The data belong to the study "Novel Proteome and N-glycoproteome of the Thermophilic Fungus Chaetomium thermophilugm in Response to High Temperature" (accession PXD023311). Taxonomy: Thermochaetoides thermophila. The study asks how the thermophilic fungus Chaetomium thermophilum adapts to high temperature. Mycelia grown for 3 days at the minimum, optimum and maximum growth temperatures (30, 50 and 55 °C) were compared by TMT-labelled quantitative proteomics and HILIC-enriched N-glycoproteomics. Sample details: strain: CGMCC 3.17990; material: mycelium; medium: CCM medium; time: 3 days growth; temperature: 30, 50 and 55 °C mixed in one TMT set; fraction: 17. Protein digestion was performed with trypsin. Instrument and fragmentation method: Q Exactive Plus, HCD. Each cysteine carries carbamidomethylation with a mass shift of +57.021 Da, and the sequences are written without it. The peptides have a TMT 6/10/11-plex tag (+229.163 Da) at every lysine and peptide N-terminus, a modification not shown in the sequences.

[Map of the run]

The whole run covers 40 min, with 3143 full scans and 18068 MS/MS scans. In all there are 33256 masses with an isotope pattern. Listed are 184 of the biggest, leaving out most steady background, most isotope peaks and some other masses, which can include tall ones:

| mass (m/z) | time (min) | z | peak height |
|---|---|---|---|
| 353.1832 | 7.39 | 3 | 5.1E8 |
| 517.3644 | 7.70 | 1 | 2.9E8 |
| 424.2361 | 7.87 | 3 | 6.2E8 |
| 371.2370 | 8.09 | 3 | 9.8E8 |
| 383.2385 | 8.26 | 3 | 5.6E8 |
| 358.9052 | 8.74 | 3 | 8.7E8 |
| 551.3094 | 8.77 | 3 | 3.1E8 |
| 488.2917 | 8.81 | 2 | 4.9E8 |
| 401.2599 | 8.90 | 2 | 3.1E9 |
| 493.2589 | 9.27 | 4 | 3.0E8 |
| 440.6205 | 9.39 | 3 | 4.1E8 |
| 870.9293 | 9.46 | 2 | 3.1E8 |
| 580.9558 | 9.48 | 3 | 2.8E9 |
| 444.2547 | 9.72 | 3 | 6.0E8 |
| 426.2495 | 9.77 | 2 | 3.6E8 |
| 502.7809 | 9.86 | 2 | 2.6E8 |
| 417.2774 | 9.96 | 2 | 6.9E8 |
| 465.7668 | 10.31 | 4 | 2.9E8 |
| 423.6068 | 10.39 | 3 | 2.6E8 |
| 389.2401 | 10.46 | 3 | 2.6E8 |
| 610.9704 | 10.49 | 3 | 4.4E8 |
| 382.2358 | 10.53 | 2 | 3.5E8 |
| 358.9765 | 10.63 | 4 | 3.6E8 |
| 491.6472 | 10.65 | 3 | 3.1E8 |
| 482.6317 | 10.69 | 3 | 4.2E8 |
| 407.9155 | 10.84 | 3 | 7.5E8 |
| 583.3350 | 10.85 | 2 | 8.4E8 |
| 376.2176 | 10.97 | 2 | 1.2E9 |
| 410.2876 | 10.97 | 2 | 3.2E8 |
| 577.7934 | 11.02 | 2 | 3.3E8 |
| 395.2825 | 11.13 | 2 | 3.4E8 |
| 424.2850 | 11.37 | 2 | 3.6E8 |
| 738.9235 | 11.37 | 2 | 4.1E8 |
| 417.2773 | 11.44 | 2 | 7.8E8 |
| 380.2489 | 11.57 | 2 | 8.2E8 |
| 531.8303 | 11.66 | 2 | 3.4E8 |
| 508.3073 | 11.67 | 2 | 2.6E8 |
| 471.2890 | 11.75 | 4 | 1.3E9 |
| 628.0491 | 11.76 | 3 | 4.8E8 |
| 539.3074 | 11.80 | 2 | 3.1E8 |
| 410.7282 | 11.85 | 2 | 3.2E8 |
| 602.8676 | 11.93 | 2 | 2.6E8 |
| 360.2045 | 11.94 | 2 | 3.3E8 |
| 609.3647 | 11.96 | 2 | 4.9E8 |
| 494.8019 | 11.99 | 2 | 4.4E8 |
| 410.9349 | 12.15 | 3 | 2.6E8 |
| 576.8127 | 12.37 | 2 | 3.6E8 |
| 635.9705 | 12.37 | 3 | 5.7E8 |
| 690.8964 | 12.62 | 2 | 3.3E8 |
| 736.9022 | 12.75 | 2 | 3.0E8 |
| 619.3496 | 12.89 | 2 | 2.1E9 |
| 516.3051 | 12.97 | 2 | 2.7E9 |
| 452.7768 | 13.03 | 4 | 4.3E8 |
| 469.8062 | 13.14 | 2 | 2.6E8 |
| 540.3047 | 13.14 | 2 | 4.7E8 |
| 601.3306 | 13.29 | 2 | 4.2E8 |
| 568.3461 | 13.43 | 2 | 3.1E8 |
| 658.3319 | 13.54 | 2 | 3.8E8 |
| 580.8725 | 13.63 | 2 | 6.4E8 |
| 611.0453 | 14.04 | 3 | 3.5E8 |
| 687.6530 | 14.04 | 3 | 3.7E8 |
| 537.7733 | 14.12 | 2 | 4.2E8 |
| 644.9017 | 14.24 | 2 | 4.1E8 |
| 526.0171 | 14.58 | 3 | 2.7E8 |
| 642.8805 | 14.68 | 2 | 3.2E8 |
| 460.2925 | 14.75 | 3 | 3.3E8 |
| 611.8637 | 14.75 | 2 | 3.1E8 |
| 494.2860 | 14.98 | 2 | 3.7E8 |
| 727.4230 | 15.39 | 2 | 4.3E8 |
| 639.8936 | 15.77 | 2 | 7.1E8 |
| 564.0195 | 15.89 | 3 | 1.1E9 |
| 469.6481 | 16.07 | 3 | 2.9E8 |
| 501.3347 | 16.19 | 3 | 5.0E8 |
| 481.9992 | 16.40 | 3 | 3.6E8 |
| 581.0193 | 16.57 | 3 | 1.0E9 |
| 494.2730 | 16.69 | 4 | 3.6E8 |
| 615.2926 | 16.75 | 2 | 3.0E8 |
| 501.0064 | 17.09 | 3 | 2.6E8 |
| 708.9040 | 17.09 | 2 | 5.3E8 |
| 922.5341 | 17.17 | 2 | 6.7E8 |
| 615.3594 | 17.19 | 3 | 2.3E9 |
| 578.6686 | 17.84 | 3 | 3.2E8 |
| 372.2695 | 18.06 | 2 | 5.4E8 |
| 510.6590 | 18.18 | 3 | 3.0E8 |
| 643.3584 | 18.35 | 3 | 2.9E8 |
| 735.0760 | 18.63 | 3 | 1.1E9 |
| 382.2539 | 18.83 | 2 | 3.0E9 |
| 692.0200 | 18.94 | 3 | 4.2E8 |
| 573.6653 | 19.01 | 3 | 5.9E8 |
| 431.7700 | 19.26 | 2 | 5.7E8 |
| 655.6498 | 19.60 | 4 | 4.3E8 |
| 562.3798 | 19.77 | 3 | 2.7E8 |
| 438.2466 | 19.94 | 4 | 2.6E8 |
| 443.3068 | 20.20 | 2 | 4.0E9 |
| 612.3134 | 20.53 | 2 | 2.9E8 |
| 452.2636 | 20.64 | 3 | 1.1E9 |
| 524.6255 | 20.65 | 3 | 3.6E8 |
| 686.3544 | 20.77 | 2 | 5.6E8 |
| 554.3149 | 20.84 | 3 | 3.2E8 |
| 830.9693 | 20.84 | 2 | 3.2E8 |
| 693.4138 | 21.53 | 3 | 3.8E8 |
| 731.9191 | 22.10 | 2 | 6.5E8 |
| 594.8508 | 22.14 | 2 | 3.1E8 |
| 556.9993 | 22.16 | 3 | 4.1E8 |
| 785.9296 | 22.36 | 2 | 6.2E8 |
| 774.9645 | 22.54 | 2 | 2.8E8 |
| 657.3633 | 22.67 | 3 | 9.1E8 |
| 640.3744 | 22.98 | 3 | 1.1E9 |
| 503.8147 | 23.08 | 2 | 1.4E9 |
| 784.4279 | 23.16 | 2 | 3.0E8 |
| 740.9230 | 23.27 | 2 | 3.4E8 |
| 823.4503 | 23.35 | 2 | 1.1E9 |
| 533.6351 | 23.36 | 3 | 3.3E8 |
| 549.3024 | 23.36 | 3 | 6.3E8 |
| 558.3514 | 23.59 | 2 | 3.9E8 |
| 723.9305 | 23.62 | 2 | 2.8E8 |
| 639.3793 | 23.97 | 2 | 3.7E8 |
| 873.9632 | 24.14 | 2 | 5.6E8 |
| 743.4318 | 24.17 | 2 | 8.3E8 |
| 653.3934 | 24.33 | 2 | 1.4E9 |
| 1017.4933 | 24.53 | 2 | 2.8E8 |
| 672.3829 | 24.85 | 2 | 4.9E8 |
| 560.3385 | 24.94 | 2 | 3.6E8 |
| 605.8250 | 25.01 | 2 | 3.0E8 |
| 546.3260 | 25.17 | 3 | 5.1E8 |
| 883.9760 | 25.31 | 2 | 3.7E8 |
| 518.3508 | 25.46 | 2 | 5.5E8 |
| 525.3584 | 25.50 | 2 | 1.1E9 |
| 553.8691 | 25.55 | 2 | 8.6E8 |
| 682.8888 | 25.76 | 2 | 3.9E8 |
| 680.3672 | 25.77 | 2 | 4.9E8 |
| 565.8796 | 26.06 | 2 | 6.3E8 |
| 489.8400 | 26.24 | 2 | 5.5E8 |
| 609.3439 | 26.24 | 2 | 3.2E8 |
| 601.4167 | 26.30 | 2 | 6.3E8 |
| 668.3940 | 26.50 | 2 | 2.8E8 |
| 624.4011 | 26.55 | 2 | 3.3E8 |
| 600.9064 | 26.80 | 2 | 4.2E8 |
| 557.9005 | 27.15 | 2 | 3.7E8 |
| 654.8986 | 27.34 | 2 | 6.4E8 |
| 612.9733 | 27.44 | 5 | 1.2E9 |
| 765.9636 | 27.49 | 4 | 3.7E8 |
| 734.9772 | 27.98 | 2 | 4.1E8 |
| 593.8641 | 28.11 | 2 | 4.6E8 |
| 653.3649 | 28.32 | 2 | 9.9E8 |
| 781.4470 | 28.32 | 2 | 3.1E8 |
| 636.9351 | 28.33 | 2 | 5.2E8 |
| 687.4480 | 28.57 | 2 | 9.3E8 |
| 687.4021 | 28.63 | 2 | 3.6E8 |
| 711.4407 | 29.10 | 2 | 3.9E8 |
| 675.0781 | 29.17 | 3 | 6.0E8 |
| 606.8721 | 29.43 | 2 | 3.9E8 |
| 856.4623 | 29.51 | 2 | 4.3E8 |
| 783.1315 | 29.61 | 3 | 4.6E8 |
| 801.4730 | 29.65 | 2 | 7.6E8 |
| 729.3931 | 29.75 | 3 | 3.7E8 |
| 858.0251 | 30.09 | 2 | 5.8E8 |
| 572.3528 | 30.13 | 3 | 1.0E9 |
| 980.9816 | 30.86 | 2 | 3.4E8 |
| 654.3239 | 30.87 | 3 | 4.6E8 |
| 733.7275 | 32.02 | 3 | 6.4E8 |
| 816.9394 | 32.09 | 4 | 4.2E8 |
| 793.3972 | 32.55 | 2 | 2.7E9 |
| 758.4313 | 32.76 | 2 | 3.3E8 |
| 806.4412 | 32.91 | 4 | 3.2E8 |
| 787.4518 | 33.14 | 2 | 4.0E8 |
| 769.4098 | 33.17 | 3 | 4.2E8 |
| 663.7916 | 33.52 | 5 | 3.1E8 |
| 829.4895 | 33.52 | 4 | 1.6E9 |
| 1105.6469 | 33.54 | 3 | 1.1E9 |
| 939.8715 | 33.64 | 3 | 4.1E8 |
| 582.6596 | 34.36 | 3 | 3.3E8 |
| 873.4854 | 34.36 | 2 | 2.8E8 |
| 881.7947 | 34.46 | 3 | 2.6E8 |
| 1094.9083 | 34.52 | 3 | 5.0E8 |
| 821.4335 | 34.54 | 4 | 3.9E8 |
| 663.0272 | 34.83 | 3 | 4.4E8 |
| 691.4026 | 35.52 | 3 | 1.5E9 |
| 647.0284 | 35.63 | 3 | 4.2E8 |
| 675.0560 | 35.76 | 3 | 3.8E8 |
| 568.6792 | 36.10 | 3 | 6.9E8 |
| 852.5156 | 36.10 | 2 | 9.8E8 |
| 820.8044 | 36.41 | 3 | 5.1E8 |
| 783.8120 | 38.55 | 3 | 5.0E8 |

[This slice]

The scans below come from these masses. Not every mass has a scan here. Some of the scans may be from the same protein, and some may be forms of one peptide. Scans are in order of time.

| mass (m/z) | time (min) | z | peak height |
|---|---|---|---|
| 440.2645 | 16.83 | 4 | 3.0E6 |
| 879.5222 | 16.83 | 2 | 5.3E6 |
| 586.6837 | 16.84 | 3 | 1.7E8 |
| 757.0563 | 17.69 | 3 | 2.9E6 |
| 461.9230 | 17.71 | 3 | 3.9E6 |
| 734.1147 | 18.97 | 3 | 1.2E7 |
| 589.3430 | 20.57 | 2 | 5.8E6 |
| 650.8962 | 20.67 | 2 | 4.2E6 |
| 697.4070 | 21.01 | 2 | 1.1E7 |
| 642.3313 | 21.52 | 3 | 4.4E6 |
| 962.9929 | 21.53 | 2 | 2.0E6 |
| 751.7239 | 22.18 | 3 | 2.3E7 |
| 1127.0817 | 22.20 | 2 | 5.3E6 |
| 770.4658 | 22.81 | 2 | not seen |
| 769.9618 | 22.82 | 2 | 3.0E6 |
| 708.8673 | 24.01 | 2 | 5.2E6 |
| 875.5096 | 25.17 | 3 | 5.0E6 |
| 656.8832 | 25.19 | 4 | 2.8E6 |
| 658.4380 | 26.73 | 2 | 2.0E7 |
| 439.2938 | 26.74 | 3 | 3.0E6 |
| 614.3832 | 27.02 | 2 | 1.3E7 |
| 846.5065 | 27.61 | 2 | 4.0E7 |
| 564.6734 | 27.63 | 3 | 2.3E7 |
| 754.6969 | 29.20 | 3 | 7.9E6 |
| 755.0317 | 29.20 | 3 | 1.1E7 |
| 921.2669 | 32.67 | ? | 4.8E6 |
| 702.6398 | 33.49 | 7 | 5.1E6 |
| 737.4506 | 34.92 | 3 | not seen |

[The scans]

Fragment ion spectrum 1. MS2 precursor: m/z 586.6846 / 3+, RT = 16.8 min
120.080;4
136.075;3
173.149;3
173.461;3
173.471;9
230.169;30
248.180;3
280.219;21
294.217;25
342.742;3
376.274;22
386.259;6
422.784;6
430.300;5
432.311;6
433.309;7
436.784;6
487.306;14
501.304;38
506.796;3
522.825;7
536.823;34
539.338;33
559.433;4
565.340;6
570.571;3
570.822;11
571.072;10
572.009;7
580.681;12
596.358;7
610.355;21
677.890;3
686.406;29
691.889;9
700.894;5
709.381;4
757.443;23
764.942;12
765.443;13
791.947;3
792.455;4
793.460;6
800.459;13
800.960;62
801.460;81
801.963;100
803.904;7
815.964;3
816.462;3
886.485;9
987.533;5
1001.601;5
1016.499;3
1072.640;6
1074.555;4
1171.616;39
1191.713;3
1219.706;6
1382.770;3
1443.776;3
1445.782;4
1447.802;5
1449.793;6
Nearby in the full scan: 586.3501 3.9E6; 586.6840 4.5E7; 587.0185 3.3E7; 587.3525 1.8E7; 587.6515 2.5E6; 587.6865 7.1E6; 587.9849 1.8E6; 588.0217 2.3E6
Interpretation: KPSTEAFYK
Match probability: 99%
From: Metalloendopeptidase-like protein (CTHT_0036690, G0S7K9, Chaetomium thermophilum)
Fragment annotation: 120.08 -> immonium F; 136.08 -> immonium Y; 230.17 -> intact tag; 294.22 -> b1^2+; 342.74 -> b2^2+; 376.27 -> y1; 386.26 -> b3^2+; 436.78 -> b4^2+; 501.30 -> b5^2+; 536.82 -> b6^2+; 539.34 -> y2; 559.43 -> a1; 580.68 -> p-H2O^3+; 610.36 -> b7^2+; 686.41 -> y3; 691.89 -> b8^2+; 757.44 -> y4; 886.49 -> y5; 987.53 -> y6; 1001.60 -> b5; 1072.64 -> b6; 1074.56 -> y7; 1171.62 -> y8; 1191.71 -> a7; 1219.71 -> b7; 1382.77 -> b8

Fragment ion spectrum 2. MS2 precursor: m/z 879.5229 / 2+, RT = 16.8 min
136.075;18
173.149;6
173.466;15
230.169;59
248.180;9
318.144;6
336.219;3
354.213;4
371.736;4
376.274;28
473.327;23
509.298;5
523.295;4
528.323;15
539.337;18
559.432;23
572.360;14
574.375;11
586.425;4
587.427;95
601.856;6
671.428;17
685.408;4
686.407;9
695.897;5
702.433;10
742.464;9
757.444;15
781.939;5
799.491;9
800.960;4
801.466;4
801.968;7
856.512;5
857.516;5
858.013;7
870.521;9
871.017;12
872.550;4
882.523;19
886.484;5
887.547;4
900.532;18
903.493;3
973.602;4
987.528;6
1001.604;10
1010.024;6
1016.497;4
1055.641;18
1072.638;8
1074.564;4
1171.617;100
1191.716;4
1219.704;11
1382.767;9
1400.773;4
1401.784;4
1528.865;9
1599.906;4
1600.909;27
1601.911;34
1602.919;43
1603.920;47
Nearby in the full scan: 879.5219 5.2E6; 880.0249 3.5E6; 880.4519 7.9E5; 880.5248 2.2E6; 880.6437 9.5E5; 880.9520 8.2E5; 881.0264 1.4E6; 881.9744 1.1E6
The same neutral mass as scan 1, in a different charge state and at about the same time. The peaks in common include scan 1's y1, y2, y3, y4, y5, y6, y7 and y8.
Interpretation: KPSTEAFYK
Match probability: 99%
From: Metalloendopeptidase-like protein (CTHT_0036690, G0S7K9, Chaetomium thermophilum)
Fragment annotation: 136.08 -> immonium Y; 230.17 -> intact tag; 376.27 -> y1; 539.34 -> y2; 559.43 -> a1; 587.43 -> b1; 686.41 -> y3; 757.44 -> y4; 870.52 -> p-H2O^2+; 871.02 -> p-H2O^2+ isotope; 872.55 -> b4; 886.48 -> y5; 973.60 -> a5; 987.53 -> y6; 1001.60 -> b5; 1072.64 -> b6; 1074.56 -> y7; 1171.62 -> y8; 1191.72 -> a7; 1219.70 -> b7; 1382.77 -> b8

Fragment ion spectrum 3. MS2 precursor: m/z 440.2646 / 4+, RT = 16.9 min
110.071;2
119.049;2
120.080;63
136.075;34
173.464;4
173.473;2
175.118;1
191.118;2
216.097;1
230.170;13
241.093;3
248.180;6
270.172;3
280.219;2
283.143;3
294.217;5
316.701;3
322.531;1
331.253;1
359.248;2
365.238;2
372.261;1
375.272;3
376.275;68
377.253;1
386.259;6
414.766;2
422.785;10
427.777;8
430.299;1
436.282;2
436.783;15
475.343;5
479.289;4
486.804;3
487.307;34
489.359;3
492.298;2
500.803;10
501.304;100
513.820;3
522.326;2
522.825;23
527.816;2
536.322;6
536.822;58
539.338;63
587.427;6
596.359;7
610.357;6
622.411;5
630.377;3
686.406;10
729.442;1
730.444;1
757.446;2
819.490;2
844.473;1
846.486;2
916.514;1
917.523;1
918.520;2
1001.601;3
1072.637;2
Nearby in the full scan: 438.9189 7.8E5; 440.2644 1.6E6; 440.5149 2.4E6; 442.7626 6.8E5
Same neutral mass as scan 2, at another charge and at about the same time. Recurring here: that scan's b1, b5, b6, y1, y2, y3 and y4.
Interpretation: KPSTEAFYK
Match probability: 99%
From: Metalloendopeptidase-like protein (CTHT_0036690, G0S7K9, Chaetomium thermophilum)
Fragment annotation: 120.08 -> immonium F; 136.08 -> immonium Y; 230.17 -> intact tag; 270.17 -> y2^2+; 294.22 -> b1^2+; 359.25 -> y1-NH3; 376.28 -> y1; 377.25 -> b3-H2O^2+; 386.26 -> b3^2+; 427.78 -> b4-H2O^2+; 436.78 -> b4^2+; 492.30 -> b5-H2O^2+; 501.30 -> b5^2+; 527.82 -> b6-H2O^2+; 536.82 -> b6^2+; 539.34 -> y2; 587.43 -> b1; 610.36 -> b7^2+; 686.41 -> y3; 757.45 -> y4; 1001.60 -> b5; 1072.64 -> b6

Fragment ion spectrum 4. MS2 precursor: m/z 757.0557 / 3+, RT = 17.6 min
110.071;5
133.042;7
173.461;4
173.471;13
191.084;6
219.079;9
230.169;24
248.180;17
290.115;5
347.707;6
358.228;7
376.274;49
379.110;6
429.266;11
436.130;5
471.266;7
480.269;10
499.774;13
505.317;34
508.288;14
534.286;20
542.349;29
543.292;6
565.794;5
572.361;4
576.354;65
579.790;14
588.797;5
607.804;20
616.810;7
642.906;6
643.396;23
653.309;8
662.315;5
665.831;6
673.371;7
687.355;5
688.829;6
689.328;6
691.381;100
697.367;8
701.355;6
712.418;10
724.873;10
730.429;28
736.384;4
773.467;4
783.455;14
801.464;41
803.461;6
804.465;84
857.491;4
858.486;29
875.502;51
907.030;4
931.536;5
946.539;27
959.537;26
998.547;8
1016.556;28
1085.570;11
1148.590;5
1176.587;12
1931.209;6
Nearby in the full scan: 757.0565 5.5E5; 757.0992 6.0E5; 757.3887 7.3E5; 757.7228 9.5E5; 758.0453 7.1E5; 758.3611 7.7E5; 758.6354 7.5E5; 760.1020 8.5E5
Interpretation: QAITSAGTGCM[+15.9949]AALDAEK
Match probability: 99%
From: thioredoxin-disulfide reductase (NADPH) (CTHT_0059240, G0SD78, Chaetomium thermophilum)
Fragment annotation: 133.04 -> immonium C(cam); 191.08 -> int. M[+15.9949]A-CO; 219.08 -> int. M[+15.9949]A; 230.17 -> intact tag; 290.12 -> int. M[+15.9949]AA; 358.23 -> b1; 376.27 -> y1; 379.11 -> int. CM[+15.9949]A; 429.27 -> b2; 436.13 -> int. GCM[+15.9949]A; 505.32 -> y2; 542.35 -> b3; 576.35 -> y3; 643.40 -> b4; 673.37 -> y4-H2O; 691.38 -> y4; 712.42 -> b5-H2O; 730.43 -> b5; 773.47 -> a6; 783.46 -> b6-H2O; 801.46 -> b6; 804.47 -> y5; 857.49 -> y6-H2O; 858.49 -> b7; 875.50 -> y6; 931.54 -> a8; 946.54 -> y7; 959.54 -> b8; 998.55 -> b9-H2O; 1016.56 -> b9; 1148.59 -> a10; 1176.59 -> b10

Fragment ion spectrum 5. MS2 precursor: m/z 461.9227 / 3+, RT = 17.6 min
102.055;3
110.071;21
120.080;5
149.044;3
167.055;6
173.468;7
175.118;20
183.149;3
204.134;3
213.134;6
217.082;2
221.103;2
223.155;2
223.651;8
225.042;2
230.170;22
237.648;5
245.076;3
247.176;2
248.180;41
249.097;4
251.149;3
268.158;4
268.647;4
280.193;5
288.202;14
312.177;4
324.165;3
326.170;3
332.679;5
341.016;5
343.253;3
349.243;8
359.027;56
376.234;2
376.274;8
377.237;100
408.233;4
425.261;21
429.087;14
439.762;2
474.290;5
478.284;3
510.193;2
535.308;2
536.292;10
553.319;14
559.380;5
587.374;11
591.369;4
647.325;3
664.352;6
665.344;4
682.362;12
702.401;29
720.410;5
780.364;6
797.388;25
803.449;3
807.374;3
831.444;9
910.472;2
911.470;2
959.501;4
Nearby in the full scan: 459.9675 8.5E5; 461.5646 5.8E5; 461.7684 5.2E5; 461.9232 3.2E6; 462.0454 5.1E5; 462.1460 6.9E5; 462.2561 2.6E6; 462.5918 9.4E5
Interpretation: FPIDEQHIR
Match probability: 99%
From: BRO domain-containing protein 1 (CTHT_0034070, G0S639, Chaetomium thermophilum)
Fragment annotation: 102.06 -> immonium E; 110.07 -> immonium H; 120.08 -> immonium F; 175.12 -> y1; 213.13 -> y3^2+; 217.08 -> int. DE-CO; 223.16 -> int. HI-CO; 230.17 -> intact tag; 245.08 -> int. DE; 251.15 -> int. HI; 268.65 -> y4-NH3^2+; 288.20 -> y2; 326.17 -> int. PID; 332.68 -> y5-H2O^2+; 349.24 -> a1; 377.24 -> b1; 408.23 -> y3-NH3; 425.26 -> y3; 474.29 -> b2; 510.19 -> int. DEQH; 535.31 -> y4-H2O; 536.29 -> y4-NH3; 553.32 -> y4; 559.38 -> a3; 587.37 -> b3; 664.35 -> y5-H2O; 682.36 -> y5; 702.40 -> b4; 780.36 -> y6-NH3; 797.39 -> y6; 803.45 -> a5; 831.44 -> b5; 910.47 -> y7; 911.47 -> y7 isotope; 959.50 -> b6

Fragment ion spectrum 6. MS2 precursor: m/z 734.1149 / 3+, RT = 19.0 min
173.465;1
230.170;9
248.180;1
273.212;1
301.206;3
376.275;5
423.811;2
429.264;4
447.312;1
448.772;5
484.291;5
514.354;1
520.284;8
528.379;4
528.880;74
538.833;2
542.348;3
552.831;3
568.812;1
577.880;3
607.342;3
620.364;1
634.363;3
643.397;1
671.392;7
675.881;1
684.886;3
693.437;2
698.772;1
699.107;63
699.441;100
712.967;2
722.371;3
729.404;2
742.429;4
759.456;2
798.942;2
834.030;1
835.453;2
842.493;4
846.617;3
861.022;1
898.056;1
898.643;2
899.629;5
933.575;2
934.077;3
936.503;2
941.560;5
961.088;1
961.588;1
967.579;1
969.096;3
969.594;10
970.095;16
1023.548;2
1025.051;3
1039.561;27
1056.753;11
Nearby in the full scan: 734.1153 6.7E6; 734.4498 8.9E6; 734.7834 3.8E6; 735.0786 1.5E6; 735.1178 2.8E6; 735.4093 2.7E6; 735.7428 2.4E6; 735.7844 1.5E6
Interpretation: not identified

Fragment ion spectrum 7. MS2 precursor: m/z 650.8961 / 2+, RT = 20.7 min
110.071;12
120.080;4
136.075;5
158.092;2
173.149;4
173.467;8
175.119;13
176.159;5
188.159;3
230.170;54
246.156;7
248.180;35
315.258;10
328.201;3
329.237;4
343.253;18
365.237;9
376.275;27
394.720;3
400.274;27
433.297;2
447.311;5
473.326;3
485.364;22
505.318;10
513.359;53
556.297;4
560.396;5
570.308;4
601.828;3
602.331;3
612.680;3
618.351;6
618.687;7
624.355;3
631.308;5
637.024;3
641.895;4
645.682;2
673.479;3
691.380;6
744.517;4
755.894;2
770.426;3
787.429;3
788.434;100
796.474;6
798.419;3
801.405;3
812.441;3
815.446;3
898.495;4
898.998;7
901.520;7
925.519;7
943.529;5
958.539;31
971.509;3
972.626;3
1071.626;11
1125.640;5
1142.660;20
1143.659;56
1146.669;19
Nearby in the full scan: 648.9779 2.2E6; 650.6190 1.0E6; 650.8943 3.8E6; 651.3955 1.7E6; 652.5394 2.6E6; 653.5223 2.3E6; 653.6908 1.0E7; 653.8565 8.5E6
Interpretation: LGLPGEEK
Match probability: 99%
From: thioredoxin-disulfide reductase (NADPH) (CTHT_0059240, G0SD78, Chaetomium thermophilum)
Fragment annotation: 230.17 -> intact tag; 315.26 -> a1; 343.25 -> b1; 376.28 -> y1; 394.72 -> y5^2+; 400.27 -> b2; 485.36 -> a3; 505.32 -> y2; 513.36 -> b3; 641.90 -> p-H2O^2+; 691.38 -> y4; 770.43 -> y5-H2O; 788.43 -> y5; 796.47 -> b6; 901.52 -> y6; 925.52 -> b7; 958.54 -> y7

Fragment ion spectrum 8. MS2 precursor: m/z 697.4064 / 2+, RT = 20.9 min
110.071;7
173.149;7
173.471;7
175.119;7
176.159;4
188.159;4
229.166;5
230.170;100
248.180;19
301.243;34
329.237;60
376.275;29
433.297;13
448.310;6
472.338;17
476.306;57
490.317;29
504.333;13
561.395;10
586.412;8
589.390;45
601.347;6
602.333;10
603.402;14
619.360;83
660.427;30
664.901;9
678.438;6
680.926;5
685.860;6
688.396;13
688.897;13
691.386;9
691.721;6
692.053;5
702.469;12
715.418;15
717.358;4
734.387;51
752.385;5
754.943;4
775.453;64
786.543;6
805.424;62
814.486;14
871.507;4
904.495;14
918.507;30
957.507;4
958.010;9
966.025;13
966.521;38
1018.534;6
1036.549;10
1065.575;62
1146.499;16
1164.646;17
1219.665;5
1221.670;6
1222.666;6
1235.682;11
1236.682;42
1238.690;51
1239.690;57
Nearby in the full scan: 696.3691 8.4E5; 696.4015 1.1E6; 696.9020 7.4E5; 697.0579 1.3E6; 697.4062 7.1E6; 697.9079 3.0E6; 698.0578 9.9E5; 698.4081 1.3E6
Interpretation: VFIAN[+0.9840]ENK
Match probability: 99%
From: Metalloendopeptidase-like protein (CTHT_0036690, G0S7K9, Chaetomium thermophilum)
Fragment annotation: 230.17 -> intact tag; 301.24 -> a1; 329.24 -> b1; 376.28 -> y1; 448.31 -> a2; 476.31 -> b2; 490.32 -> y2; 561.40 -> a3; 589.39 -> b3; 601.35 -> y3-H2O; 602.33 -> y3-NH3; 619.36 -> y3; 660.43 -> b4; 688.40 -> p-H2O^2+; 688.90 -> p-NH3^2+; 717.36 -> y4-NH3; 734.39 -> y4; 775.45 -> b5; 805.42 -> y5; 904.50 -> b6; 918.51 -> y6; 1018.53 -> b7; 1065.58 -> y7

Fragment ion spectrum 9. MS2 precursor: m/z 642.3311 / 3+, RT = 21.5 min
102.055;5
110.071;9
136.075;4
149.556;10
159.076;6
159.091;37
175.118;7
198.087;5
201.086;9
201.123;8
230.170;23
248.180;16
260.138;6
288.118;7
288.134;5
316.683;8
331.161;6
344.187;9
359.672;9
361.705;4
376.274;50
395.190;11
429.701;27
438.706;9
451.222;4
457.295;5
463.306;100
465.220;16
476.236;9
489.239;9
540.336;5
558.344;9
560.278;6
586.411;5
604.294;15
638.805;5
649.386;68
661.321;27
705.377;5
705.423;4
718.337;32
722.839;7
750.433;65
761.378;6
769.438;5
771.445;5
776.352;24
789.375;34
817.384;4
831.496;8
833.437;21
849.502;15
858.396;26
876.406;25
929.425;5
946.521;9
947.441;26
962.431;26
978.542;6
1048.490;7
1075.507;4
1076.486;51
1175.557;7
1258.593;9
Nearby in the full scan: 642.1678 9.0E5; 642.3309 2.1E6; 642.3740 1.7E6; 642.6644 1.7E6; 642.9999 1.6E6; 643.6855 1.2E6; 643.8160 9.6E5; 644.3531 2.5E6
Interpretation: MDGAGGASAEVTWSK
Match probability: 99%
From: DUF8035 domain-containing protein (CTHT_0014550, G0S1R6, Chaetomium thermophilum)
Fragment annotation: 102.06 -> immonium E; 159.08 -> int. AS; 159.09 -> immonium W; 201.09 -> int. AE; 201.12 -> int. VT; 230.17 -> intact tag; 260.14 -> int. TW-CO; 288.12 -> int. SAE; 288.13 -> int. TW; 316.68 -> y3-NH3^2+; 376.27 -> y1; 463.31 -> y2; 476.24 -> b2; 604.29 -> b4; 649.39 -> y3; 661.32 -> b5; 718.34 -> b6; 750.43 -> y4; 761.38 -> a7; 789.38 -> b7; 831.50 -> y5-H2O; 849.50 -> y5; 858.40 -> b8-H2O; 876.41 -> b8; 929.43 -> b9-H2O; 947.44 -> b9; 978.54 -> y6; 1048.49 -> a10; 1076.49 -> b10; 1175.56 -> b11; 1258.59 -> b12-H2O

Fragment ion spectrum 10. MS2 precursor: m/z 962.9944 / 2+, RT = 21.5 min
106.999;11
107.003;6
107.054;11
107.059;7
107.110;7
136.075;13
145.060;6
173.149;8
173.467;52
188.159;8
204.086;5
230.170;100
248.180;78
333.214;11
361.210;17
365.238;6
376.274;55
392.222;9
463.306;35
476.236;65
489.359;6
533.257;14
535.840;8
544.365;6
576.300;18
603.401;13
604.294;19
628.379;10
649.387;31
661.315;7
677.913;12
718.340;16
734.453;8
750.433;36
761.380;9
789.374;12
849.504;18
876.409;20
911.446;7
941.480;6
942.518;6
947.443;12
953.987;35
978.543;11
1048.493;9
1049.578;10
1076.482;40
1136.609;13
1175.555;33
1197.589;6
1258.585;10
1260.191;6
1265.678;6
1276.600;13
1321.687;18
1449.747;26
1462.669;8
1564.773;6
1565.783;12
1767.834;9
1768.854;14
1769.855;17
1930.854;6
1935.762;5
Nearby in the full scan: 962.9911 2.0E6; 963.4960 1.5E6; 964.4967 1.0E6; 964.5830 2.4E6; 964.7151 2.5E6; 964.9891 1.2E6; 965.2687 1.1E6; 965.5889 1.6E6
Same neutral mass as scan 9, at another charge and at about the same time. The peaks in common include that scan's b10, b11, y1, y2, y3, y4, y5 and y6.
Interpretation: MDGAGGASAEVTWSK
Match probability: 99%
From: DUF8035 domain-containing protein (CTHT_0014550, G0S1R6, Chaetomium thermophilum)
Fragment annotation: 230.17 -> intact tag; 333.21 -> a1; 361.21 -> b1; 376.27 -> y1; 463.31 -> y2; 476.24 -> b2; 533.26 -> b3; 576.30 -> a4; 604.29 -> b4; 649.39 -> y3; 661.32 -> b5; 718.34 -> b6; 750.43 -> y4; 761.38 -> a7; 789.37 -> b7; 849.50 -> y5; 876.41 -> b8; 947.44 -> b9; 953.99 -> p-H2O^2+; 978.54 -> y6; 1048.49 -> a10; 1049.58 -> y7; 1076.48 -> b10; 1136.61 -> y8; 1175.56 -> b11; 1258.59 -> b12-H2O; 1276.60 -> b12; 1321.69 -> y11; 1449.75 -> y13; 1462.67 -> b13; 1564.77 -> y14

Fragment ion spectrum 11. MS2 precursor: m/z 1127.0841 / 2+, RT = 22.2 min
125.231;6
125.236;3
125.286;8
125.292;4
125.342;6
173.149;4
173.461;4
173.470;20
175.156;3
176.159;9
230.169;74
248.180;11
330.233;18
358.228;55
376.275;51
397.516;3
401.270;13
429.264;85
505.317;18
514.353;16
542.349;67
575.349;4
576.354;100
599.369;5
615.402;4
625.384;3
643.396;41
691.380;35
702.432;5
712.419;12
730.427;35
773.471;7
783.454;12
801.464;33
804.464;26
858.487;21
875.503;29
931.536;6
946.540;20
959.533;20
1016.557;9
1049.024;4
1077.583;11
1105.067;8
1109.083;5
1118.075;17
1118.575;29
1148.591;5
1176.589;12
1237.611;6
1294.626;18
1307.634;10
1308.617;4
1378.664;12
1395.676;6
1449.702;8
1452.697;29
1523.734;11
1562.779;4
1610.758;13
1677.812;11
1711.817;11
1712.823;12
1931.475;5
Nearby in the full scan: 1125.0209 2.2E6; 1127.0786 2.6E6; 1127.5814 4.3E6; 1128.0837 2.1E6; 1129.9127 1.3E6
Against scan 4, this peptide measures about 15.99 Da lighter. Shared peaks include scan 4's b10, y1, y2, y3, y4, y5, y6 and y7.
Interpretation: QAITSAGTGCMAALDAEK
Match probability: 99%
From: thioredoxin-disulfide reductase (NADPH) (CTHT_0059240, G0SD78, Chaetomium thermophilum)
Fragment annotation: 230.17 -> intact tag; 330.23 -> a1; 358.23 -> b1; 376.28 -> y1; 401.27 -> a2; 429.26 -> b2; 505.32 -> y2; 514.35 -> a3; 542.35 -> b3; 576.35 -> y3; 615.40 -> a4; 625.38 -> b4-H2O; 643.40 -> b4; 691.38 -> y4; 702.43 -> a5; 712.42 -> b5-H2O; 730.43 -> b5; 773.47 -> a6; 783.45 -> b6-H2O; 801.46 -> b6; 804.46 -> y5; 858.49 -> b7; 875.50 -> y6; 931.54 -> a8; 946.54 -> y7; 959.53 -> b8; 1016.56 -> b9; 1077.58 -> y8; 1118.08 -> p-H2O^2+; 1118.58 -> p-NH3^2+; 1148.59 -> a10; 1176.59 -> b10; 1237.61 -> y9; 1294.63 -> y10; 1307.63 -> b11; 1378.66 -> b12; 1395.68 -> y11; 1449.70 -> b13; 1452.70 -> y12; 1523.73 -> y13; 1562.78 -> b14; 1610.76 -> y14; 1677.81 -> b15; 1711.82 -> y15; 1712.82 -> y15 isotope

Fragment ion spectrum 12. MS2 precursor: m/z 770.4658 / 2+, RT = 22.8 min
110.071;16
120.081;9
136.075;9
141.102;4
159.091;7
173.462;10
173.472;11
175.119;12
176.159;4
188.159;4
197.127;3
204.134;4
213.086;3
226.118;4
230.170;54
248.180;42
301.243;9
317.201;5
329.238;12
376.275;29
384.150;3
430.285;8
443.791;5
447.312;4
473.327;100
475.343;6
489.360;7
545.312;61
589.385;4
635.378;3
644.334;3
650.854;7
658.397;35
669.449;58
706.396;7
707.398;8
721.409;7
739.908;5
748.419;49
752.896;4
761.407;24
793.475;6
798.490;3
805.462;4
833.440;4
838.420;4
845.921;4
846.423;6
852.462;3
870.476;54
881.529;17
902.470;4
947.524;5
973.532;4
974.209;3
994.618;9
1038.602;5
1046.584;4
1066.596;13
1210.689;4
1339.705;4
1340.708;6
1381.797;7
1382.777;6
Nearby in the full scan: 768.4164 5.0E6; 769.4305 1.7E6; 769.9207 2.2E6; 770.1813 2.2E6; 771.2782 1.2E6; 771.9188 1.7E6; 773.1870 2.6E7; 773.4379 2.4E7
Interpretation: VTDLPDPVPK with an M+1 precursor
Match probability: 99%
From: thioredoxin-disulfide reductase (NADPH) (CTHT_0059240, G0SD78, Chaetomium thermophilum)
Fragment annotation: 197.13 -> int. PV; 213.09 -> int. PD; 230.17 -> intact tag; 301.24 -> a1; 329.24 -> b1; 376.28 -> y1; 430.29 -> b2; 473.33 -> y2; 545.31 -> b3; 658.40 -> b4; 669.45 -> y4; 852.46 -> b6-H2O; 870.48 -> b6; 881.53 -> y6; 994.62 -> y7; 1038.60 -> a8; 1066.60 -> b8; 1210.69 -> y9

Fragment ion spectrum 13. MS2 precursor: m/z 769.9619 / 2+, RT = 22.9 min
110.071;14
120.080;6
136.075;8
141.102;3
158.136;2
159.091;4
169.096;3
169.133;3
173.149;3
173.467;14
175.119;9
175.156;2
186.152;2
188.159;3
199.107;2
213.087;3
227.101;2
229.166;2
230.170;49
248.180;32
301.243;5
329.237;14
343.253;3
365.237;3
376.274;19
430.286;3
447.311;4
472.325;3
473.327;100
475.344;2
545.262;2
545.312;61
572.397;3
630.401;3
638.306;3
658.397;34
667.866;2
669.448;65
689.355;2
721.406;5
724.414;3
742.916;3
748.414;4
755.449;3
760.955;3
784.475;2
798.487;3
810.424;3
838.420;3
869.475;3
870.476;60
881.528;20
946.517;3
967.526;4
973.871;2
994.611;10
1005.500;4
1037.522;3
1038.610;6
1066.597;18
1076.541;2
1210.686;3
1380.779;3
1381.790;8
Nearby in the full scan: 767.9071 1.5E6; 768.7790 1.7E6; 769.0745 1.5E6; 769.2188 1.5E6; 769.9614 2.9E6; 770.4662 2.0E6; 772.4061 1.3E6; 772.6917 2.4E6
Interpretation: VTDLPDPVPK
Match probability: 99%
From: thioredoxin-disulfide reductase (NADPH) (CTHT_0059240, G0SD78, Chaetomium thermophilum)
Fragment annotation: 213.09 -> int. PD; 230.17 -> intact tag; 301.24 -> a1; 329.24 -> b1; 376.27 -> y1; 430.29 -> b2; 473.33 -> y2; 545.31 -> b3; 572.40 -> y3; 630.40 -> a4; 658.40 -> b4; 669.45 -> y4; 755.45 -> b5; 760.96 -> p-H2O^2+; 784.48 -> y5; 870.48 -> b6; 881.53 -> y6; 967.53 -> b7; 994.61 -> y7; 1066.60 -> b8; 1210.69 -> y9

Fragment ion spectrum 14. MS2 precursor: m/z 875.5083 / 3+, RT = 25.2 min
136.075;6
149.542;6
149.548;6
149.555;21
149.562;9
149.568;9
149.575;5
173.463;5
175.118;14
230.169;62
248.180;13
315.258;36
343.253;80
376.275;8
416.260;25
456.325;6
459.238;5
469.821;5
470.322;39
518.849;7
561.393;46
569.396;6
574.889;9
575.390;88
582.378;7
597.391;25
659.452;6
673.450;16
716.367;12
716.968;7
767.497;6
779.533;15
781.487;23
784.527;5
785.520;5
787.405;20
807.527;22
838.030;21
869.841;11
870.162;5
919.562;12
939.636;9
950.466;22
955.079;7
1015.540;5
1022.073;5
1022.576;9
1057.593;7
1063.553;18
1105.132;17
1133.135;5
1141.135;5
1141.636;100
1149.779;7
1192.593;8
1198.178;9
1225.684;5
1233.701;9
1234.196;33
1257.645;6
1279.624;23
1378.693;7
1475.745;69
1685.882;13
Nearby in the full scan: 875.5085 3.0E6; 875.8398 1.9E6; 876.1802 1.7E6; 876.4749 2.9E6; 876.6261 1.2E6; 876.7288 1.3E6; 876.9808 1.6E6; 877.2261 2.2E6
Interpretation: LPAAKPIPVSELYAGQDIQR
Match probability: 99%
From: BRO domain-containing protein 1 (CTHT_0034070, G0S639, Chaetomium thermophilum)
Fragment annotation: 136.08 -> immonium Y; 175.12 -> y1; 230.17 -> intact tag; 315.26 -> a1; 343.25 -> b1; 416.26 -> y3; 470.32 -> b5^2+; 518.85 -> b6^2+; 575.39 -> b7^2+; 582.38 -> b4; 597.39 -> int. PAAK; 673.45 -> b9^2+; 716.37 -> y6; 716.97 -> b10^2+; 781.49 -> b11^2+; 787.41 -> y7; 807.53 -> int. PAAKPI; 838.03 -> b12^2+; 869.84 -> p-NH3^3+; 919.56 -> b13^2+; 939.64 -> b5; 950.47 -> y8; 955.08 -> b14^2+; 1022.07 -> y16^2+; 1022.58 -> y16^2+ isotope; 1057.59 -> y17^2+; 1063.55 -> y9; 1105.13 -> b17^2+; 1141.64 -> y19^2+; 1149.78 -> b7; 1192.59 -> y10; 1279.62 -> y11; 1378.69 -> y12; 1475.75 -> y13; 1685.88 -> y15

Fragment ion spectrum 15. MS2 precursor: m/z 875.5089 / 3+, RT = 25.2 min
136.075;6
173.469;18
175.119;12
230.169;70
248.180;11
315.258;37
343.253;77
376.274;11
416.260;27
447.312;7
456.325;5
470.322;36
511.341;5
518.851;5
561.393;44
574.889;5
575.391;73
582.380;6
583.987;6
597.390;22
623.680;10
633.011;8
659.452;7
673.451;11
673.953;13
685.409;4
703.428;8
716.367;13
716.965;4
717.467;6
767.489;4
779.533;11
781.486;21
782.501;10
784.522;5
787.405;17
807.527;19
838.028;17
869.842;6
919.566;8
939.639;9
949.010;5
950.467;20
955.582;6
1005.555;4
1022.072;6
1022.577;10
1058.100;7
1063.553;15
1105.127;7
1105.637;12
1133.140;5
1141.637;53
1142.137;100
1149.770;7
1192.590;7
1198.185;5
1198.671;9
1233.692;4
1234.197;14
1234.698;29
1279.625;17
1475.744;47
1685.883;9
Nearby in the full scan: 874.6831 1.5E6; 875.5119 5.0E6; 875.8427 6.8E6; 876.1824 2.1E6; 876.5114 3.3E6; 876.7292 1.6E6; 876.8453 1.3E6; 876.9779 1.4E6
Same precursor as scan 14 and at about the same time. Recurring here: that scan's y8, y9, y10, y11, y13, y15, y16^2+ and y19^2+.
Interpretation: LPAAKPIPVSELYAGQDIQR
Match probability: 99%
From: BRO domain-containing protein 1 (CTHT_0034070, G0S639, Chaetomium thermophilum)
Fragment annotation: 136.08 -> immonium Y; 175.12 -> y1; 230.17 -> intact tag; 315.26 -> a1; 343.25 -> b1; 416.26 -> y3; 470.32 -> b5^2+; 511.34 -> b3; 518.85 -> b6^2+; 575.39 -> b7^2+; 582.38 -> b4; 597.39 -> int. PAAK; 673.45 -> b9^2+; 673.95 -> b9^2+ isotope; 716.37 -> y6; 716.97 -> b10^2+; 717.47 -> b10^2+ isotope; 781.49 -> b11^2+; 787.41 -> y7; 807.53 -> int. PAAKPI; 838.03 -> b12^2+; 919.57 -> b13^2+; 939.64 -> b5; 950.47 -> y8; 1022.07 -> y16^2+; 1022.58 -> y16^2+ isotope; 1063.55 -> y9; 1105.13 -> b17^2+; 1105.64 -> b17^2+ isotope; 1141.64 -> y19^2+; 1142.14 -> y19^2+ isotope; 1149.77 -> b7; 1192.59 -> y10; 1279.63 -> y11; 1475.74 -> y13; 1685.88 -> y15

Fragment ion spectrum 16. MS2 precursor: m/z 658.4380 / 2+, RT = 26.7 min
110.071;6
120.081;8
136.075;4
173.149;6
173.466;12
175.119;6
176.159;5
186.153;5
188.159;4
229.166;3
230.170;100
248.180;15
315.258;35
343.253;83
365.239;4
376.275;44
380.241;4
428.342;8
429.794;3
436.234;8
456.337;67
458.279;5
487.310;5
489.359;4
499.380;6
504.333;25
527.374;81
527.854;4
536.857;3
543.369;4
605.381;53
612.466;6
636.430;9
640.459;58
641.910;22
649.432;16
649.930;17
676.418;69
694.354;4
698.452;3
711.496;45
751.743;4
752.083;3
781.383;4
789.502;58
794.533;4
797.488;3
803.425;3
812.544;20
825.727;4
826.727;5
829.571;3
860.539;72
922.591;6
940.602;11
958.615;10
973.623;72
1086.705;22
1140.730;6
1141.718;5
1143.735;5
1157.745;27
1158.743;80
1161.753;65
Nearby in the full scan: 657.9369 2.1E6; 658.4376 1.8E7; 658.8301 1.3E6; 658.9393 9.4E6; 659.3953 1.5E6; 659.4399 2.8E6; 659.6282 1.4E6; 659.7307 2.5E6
Interpretation: LLALATQK
Match probability: 99%
From: Transcription initiation factor TFIID subunit 10 (CTHT_0007610, G0RYR4, Chaetomium thermophilum)
Fragment annotation: 230.17 -> intact tag; 315.26 -> a1; 343.25 -> b1; 376.28 -> y1; 428.34 -> a2; 456.34 -> b2; 499.38 -> a3; 504.33 -> y2; 527.37 -> b3; 605.38 -> y3; 612.47 -> a4; 640.46 -> b4; 649.43 -> p-H2O^2+; 649.93 -> p-NH3^2+; 676.42 -> y4; 711.50 -> b5; 789.50 -> y5; 794.53 -> b6-H2O; 812.54 -> b6; 860.54 -> y6; 922.59 -> b7-H2O; 940.60 -> b7; 973.62 -> y7

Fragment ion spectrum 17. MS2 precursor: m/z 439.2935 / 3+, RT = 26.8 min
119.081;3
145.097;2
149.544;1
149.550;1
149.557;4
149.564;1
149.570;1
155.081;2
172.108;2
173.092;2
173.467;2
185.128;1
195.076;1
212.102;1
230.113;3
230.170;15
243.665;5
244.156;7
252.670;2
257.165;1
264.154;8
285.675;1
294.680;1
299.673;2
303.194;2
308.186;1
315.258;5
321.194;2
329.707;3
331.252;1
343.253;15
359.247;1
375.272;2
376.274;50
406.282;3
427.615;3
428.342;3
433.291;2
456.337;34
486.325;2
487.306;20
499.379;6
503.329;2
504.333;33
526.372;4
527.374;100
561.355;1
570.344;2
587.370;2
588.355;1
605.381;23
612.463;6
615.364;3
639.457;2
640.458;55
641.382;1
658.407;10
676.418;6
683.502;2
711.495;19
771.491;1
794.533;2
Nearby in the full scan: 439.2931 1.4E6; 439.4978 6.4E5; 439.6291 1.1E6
Same neutral mass as scan 16, in a different charge state and at about the same time. The peaks in common include scan 16's b2, b3, b4, b5, y1, y2, y3 and y4.
Interpretation: LLALATQK
Match probability: 99%
From: Transcription initiation factor TFIID subunit 10 (CTHT_0007610, G0RYR4, Chaetomium thermophilum)
Fragment annotation: 145.10 -> int. AT-CO; 155.08 -> int. AT-H2O; 173.09 -> int. AT; 185.13 -> int. LA; 212.10 -> int. TQ-H2O; 230.11 -> int. TQ; 230.17 -> intact tag; 244.16 -> y2-NH3^2+; 252.67 -> y2^2+; 294.68 -> y3-NH3^2+; 303.19 -> y3^2+; 315.26 -> a1; 329.71 -> y4-H2O^2+; 343.25 -> b1; 359.25 -> y1-NH3; 376.27 -> y1; 428.34 -> a2; 433.29 -> p-H2O^3+; 456.34 -> b2; 486.33 -> y2-H2O; 499.38 -> a3; 504.33 -> y2; 527.37 -> b3; 587.37 -> y3-H2O; 588.36 -> y3-NH3; 605.38 -> y3; 612.46 -> a4; 640.46 -> b4; 658.41 -> y4-H2O; 676.42 -> y4; 683.50 -> a5; 711.50 -> b5; 771.49 -> y5-H2O; 794.53 -> b6-H2O

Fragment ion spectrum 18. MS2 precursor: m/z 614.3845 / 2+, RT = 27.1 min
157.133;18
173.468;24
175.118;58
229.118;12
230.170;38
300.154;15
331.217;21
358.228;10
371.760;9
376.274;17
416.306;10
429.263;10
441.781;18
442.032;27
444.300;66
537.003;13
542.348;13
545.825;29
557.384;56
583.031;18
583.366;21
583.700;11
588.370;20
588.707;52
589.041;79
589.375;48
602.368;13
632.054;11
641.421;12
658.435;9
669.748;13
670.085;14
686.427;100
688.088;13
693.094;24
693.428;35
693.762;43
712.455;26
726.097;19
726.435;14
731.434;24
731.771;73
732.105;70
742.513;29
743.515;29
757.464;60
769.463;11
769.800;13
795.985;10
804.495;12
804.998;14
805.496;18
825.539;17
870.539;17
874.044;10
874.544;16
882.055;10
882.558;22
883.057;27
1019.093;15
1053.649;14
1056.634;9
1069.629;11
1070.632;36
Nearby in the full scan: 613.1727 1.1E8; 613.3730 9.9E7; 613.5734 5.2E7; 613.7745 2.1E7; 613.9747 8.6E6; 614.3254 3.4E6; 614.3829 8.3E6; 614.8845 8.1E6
Interpretation: QAIVAILDR
Match probability: 99%
From: BRO domain-containing protein 1 (CTHT_0034070, G0S639, Chaetomium thermophilum)
Fragment annotation: 175.12 -> y1; 230.17 -> intact tag; 358.23 -> b1; 429.26 -> b2; 542.35 -> b3; 641.42 -> b4; 712.46 -> b5; 825.54 -> b6; 870.54 -> y8; 1053.65 -> b8
Probable second peptide in the scan: TLLEAIDAIEPPKRPTDKPLR, 5+, precursor 612.97. Ions: 444.30 -> b2; 557.38 -> b3; 686.43 -> b4; 742.51 -> y4; 757.46 -> b5

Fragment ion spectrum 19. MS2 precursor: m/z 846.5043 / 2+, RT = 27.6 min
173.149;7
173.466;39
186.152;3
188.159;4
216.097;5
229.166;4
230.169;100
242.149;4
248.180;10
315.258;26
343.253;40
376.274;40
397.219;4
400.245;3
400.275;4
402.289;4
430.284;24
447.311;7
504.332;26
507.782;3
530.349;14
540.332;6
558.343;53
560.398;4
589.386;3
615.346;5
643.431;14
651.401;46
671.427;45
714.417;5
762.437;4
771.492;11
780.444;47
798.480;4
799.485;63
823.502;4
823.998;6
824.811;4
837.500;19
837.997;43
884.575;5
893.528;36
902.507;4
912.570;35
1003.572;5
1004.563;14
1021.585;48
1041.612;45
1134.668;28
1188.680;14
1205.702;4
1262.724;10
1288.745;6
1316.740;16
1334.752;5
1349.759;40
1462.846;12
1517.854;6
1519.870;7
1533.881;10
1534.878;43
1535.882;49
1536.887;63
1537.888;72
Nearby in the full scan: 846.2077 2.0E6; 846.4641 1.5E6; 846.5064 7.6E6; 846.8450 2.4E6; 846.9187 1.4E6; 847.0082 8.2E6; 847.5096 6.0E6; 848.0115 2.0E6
Interpretation: LSQIQIEFQK
Match probability: 99%
From: Metalloendopeptidase-like protein (CTHT_0036690, G0S7K9, Chaetomium thermophilum)
Fragment annotation: 216.10 -> int. SQ; 230.17 -> intact tag; 242.15 -> int. QI; 315.26 -> a1; 343.25 -> b1; 376.27 -> y1; 402.29 -> a2; 430.28 -> b2; 504.33 -> y2; 530.35 -> a3; 540.33 -> b3-H2O; 558.34 -> b3; 643.43 -> a4; 651.40 -> y3; 671.43 -> b4; 762.44 -> y4-H2O; 771.49 -> a5; 780.44 -> y4; 799.49 -> b5; 837.50 -> p-H2O^2+; 838.00 -> p-NH3^2+; 884.58 -> a6; 893.53 -> y5; 912.57 -> b6; 1003.57 -> y6-H2O; 1004.56 -> y6-NH3; 1021.59 -> y6; 1041.61 -> b7; 1134.67 -> y7; 1188.68 -> b8; 1262.72 -> y8; 1288.75 -> a9; 1316.74 -> b9; 1349.76 -> y9

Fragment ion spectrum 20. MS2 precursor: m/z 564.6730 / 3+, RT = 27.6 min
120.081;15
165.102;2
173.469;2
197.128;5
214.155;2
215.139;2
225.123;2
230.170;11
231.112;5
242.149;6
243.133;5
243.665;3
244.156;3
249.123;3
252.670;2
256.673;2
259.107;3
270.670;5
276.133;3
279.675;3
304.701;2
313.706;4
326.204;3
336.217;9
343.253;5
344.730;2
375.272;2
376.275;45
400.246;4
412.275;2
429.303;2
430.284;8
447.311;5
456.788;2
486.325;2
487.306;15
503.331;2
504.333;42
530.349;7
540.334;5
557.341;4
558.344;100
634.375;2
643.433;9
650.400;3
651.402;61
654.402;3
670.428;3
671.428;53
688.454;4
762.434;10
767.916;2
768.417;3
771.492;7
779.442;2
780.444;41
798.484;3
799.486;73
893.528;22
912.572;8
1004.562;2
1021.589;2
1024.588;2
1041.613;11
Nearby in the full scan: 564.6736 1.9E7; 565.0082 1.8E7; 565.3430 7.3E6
Same neutral mass as scan 19, at another charge and at about the same time. The peaks in common include scan 19's b6, b7, y1, y2, y3, y4, y5 and y6.
Interpretation: LSQIQIEFQK
Match probability: 99%
From: Metalloendopeptidase-like protein (CTHT_0036690, G0S7K9, Chaetomium thermophilum)
Fragment annotation: 120.08 -> immonium F; 214.16 -> int. QI-CO; 215.14 -> int. IE-CO; 225.12 -> int. IE-H2O; 230.17 -> intact tag; 242.15 -> int. QI; 243.13 -> int. IE; 244.16 -> y2-NH3^2+; 252.67 -> y2^2+; 276.13 -> int. FQ; 326.20 -> y3^2+; 343.25 -> b1; 376.28 -> y1; 412.28 -> b2-H2O; 430.28 -> b2; 486.33 -> y2-H2O; 487.31 -> y2-NH3; 504.33 -> y2; 530.35 -> a3; 540.33 -> b3-H2O; 558.34 -> b3; 634.38 -> y3-NH3; 643.43 -> a4; 651.40 -> y3; 654.40 -> b4-NH3; 671.43 -> b4; 762.43 -> y4-H2O; 771.49 -> a5; 780.44 -> y4; 799.49 -> b5; 893.53 -> y5; 912.57 -> b6; 1004.56 -> y6-NH3; 1021.59 -> y6; 1024.59 -> b7-NH3; 1041.61 -> b7

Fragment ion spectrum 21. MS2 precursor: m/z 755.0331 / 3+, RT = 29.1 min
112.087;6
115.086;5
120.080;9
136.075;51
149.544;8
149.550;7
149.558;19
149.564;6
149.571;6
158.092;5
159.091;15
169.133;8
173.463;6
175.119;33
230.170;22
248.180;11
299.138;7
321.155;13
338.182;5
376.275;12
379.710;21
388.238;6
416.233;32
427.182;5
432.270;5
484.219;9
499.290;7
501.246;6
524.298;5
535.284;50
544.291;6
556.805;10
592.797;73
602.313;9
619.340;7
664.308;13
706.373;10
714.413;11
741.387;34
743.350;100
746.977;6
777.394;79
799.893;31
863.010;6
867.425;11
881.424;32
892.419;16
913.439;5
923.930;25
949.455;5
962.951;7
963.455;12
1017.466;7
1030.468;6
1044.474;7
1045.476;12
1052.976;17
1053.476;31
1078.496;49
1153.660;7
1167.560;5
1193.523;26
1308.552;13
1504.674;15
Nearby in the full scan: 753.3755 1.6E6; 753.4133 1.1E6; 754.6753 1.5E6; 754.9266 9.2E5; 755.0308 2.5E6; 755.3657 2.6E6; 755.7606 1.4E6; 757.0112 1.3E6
Interpretation: GEWRPVDDWDLYYYR with an M+1 precursor
Match probability: 99%
From: DUF8035 domain-containing protein (CTHT_0014550, G0S1R6, Chaetomium thermophilum)
Fragment annotation: 112.09 -> immonium R-NH3; 136.08 -> immonium Y; 158.09 -> y1-NH3; 159.09 -> immonium W; 175.12 -> y1; 230.17 -> intact tag; 321.16 -> y2-NH3; 338.18 -> y2; 379.71 -> b4^2+; 388.24 -> a2; 416.23 -> b2; 427.18 -> int. PVDD; 484.22 -> y3-NH3; 501.25 -> y3; 535.28 -> b7^2+; 592.80 -> b8^2+; 602.31 -> b3; 664.31 -> y4; 741.39 -> b4-NH3; 743.35 -> b10^2+; 777.39 -> y5; 799.89 -> b11^2+; 881.42 -> b12^2+; 892.42 -> y6; 923.93 -> y13^2+; 962.95 -> b13^2+; 963.46 -> b13^2+ isotope; 1078.50 -> y7; 1167.56 -> b8-NH3; 1193.52 -> y8; 1308.55 -> y9; 1504.67 -> y11

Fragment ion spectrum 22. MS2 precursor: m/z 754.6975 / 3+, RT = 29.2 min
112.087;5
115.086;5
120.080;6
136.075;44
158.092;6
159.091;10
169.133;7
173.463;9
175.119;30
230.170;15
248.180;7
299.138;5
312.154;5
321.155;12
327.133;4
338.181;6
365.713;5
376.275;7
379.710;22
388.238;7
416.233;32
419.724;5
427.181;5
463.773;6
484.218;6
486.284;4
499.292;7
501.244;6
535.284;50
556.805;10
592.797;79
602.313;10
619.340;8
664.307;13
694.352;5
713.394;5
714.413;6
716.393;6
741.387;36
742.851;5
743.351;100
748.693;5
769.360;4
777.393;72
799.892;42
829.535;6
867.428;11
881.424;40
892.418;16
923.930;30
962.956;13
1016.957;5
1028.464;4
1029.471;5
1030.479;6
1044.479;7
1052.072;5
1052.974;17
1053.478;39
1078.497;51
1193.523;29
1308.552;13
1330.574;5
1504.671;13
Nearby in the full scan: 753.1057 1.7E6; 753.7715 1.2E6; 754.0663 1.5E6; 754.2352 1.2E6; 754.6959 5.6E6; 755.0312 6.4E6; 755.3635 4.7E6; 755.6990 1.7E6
Interpretation: GEWRPVDDWDLYYYR
Match probability: 99%
From: DUF8035 domain-containing protein (CTHT_0014550, G0S1R6, Chaetomium thermophilum)
Fragment annotation: 112.09 -> immonium R-NH3; 136.08 -> immonium Y; 158.09 -> y1-NH3; 159.09 -> immonium W; 175.12 -> y1; 230.17 -> intact tag; 299.14 -> int. YY-CO; 312.15 -> int. PVD; 321.16 -> y2-NH3; 327.13 -> int. YY; 338.18 -> y2; 379.71 -> b4^2+; 388.24 -> a2; 416.23 -> b2; 419.72 -> b5-NH3^2+; 427.18 -> int. PVDD; 484.22 -> y3-NH3; 501.24 -> y3; 535.28 -> b7^2+; 592.80 -> b8^2+; 602.31 -> b3; 664.31 -> y4; 741.39 -> b4-NH3; 743.35 -> b10^2+; 748.69 -> p-H2O^3+; 777.39 -> y5; 799.89 -> b11^2+; 881.42 -> b12^2+; 892.42 -> y6; 923.93 -> y13^2+; 962.96 -> b13^2+; 1044.48 -> b14^2+; 1078.50 -> y7; 1193.52 -> y8; 1308.55 -> y9; 1504.67 -> y11

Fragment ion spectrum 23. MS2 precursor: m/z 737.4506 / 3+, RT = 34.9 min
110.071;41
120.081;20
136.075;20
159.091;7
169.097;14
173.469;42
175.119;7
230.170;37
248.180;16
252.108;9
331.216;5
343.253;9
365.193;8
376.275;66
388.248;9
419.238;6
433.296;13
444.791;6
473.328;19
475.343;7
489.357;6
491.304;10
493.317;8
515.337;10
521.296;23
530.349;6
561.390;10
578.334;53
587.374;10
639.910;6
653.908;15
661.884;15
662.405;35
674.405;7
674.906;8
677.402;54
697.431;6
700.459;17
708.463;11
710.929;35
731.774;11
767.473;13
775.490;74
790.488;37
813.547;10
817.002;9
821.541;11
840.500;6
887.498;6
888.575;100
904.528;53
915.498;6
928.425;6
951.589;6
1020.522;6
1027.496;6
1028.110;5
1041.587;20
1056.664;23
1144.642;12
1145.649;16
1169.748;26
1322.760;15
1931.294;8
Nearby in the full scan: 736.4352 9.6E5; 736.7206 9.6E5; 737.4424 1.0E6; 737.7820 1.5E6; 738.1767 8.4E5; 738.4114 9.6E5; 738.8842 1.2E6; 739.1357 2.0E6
Interpretation: TIAFLLPALHNLVSDK
Match probability: 99%
From: ATP-dependent RNA helicase-like protein (CTHT_0069190, G0SH95, Chaetomium thermophilum)
Fragment annotation: 110.07 -> immonium H; 120.08 -> immonium F; 169.10 -> int. PA; 230.17 -> intact tag; 252.11 -> int. HN; 331.22 -> b1; 365.19 -> int. LHN; 376.28 -> y1; 419.24 -> int. PALH; 491.30 -> y2; 515.34 -> b3; 521.30 -> y7^2+; 578.33 -> y3; 653.91 -> b10^2+; 661.88 -> y10^2+; 662.41 -> b4; 677.40 -> y4; 710.93 -> b11^2+; 731.77 -> p-NH3^3+; 767.47 -> b12^2+; 775.49 -> b5; 790.49 -> y5; 817.00 -> b13^2+; 887.50 -> y6-NH3; 888.58 -> b6; 904.53 -> y6; 1041.59 -> y7; 1056.66 -> b8; 1169.75 -> b9; 1322.76 -> y10

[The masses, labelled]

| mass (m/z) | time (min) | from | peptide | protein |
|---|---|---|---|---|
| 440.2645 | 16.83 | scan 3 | KPSTEAFYK | Metalloendopeptidase-like protein (G0S7K9) |
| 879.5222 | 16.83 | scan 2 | KPSTEAFYK | Metalloendopeptidase-like protein (G0S7K9) |
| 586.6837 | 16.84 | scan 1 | KPSTEAFYK | Metalloendopeptidase-like protein (G0S7K9) |
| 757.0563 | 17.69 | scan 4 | QAITSAGTGCM[+15.9949]AALDAEK | thioredoxin-disulfide reductase (NADPH) (G0SD78) |
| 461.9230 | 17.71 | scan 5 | FPIDEQHIR | BRO domain-containing protein 1 (G0S639) |
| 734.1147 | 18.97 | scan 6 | unknown | - |
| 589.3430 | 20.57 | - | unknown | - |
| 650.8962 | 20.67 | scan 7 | LGLPGEEK | thioredoxin-disulfide reductase (NADPH) (G0SD78) |
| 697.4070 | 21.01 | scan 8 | VFIAN[+0.9840]ENK | Metalloendopeptidase-like protein (G0S7K9) |
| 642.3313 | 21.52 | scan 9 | MDGAGGASAEVTWSK | DUF8035 domain-containing protein (G0S1R6) |
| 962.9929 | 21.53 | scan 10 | MDGAGGASAEVTWSK | DUF8035 domain-containing protein (G0S1R6) |
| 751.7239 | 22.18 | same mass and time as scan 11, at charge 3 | QAITSAGTGCMAALDAEK | thioredoxin-disulfide reductase (NADPH) (G0SD78) |
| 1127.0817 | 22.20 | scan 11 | QAITSAGTGCMAALDAEK | thioredoxin-disulfide reductase (NADPH) (G0SD78) |
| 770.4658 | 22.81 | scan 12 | VTDLPDPVPK with an M+1 precursor | thioredoxin-disulfide reductase (NADPH) (G0SD78) |
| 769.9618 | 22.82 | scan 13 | VTDLPDPVPK | thioredoxin-disulfide reductase (NADPH) (G0SD78) |
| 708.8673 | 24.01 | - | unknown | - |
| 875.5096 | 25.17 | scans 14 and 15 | LPAAKPIPVSELYAGQDIQR | BRO domain-containing protein 1 (G0S639) |
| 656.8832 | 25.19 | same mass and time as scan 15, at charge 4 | LPAAKPIPVSELYAGQDIQR | BRO domain-containing protein 1 (G0S639) |
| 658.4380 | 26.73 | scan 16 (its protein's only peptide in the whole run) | LLALATQK | Transcription initiation factor TFIID subunit 10 (G0RYR4) (rests on one peptide) |
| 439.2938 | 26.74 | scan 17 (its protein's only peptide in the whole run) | LLALATQK | Transcription initiation factor TFIID subunit 10 (G0RYR4) (rests on one peptide) |
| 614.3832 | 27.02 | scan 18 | QAIVAILDR | BRO domain-containing protein 1 (G0S639) |
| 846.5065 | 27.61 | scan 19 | LSQIQIEFQK | Metalloendopeptidase-like protein (G0S7K9) |
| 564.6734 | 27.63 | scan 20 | LSQIQIEFQK | Metalloendopeptidase-like protein (G0S7K9) |
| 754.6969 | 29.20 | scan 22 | GEWRPVDDWDLYYYR | DUF8035 domain-containing protein (G0S1R6) |
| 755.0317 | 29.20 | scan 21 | GEWRPVDDWDLYYYR with an M+1 precursor | DUF8035 domain-containing protein (G0S1R6) |
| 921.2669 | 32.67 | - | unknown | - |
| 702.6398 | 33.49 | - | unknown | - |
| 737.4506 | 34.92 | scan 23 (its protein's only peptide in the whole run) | TIAFLLPALHNLVSDK | ATP-dependent RNA helicase-like protein (G0SH95) (rests on one peptide) |

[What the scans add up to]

- Scans 1, 2, 3, 8, 19 and 20: 3 peptides of Metalloendopeptidase-like protein (CTHT_0036690, G0S7K9, Chaetomium thermophilum). These scans cover residues 185-194, 257-264 and 708-716 of its 722 residues.
- Scans 4, 7, 11, 12 and 13: 3 peptides of thioredoxin-disulfide reductase (NADPH) (CTHT_0059240, G0SD78, Chaetomium thermophilum). These scans cover residues 18-27, 487-494 and 658-675 of its 694 residues.
- Scans 5, 14, 15 and 18: 3 peptides of BRO domain-containing protein 1 (CTHT_0034070, G0S639, Chaetomium thermophilum). These scans cover residues 82-90, 346-365 and 464-472 of its 963 residues.
- Scans 9, 10, 21 and 22: 2 peptides of DUF8035 domain-containing protein (CTHT_0014550, G0S1R6, Chaetomium thermophilum). These scans cover residues 323-337 and 492-506 of its 562 residues.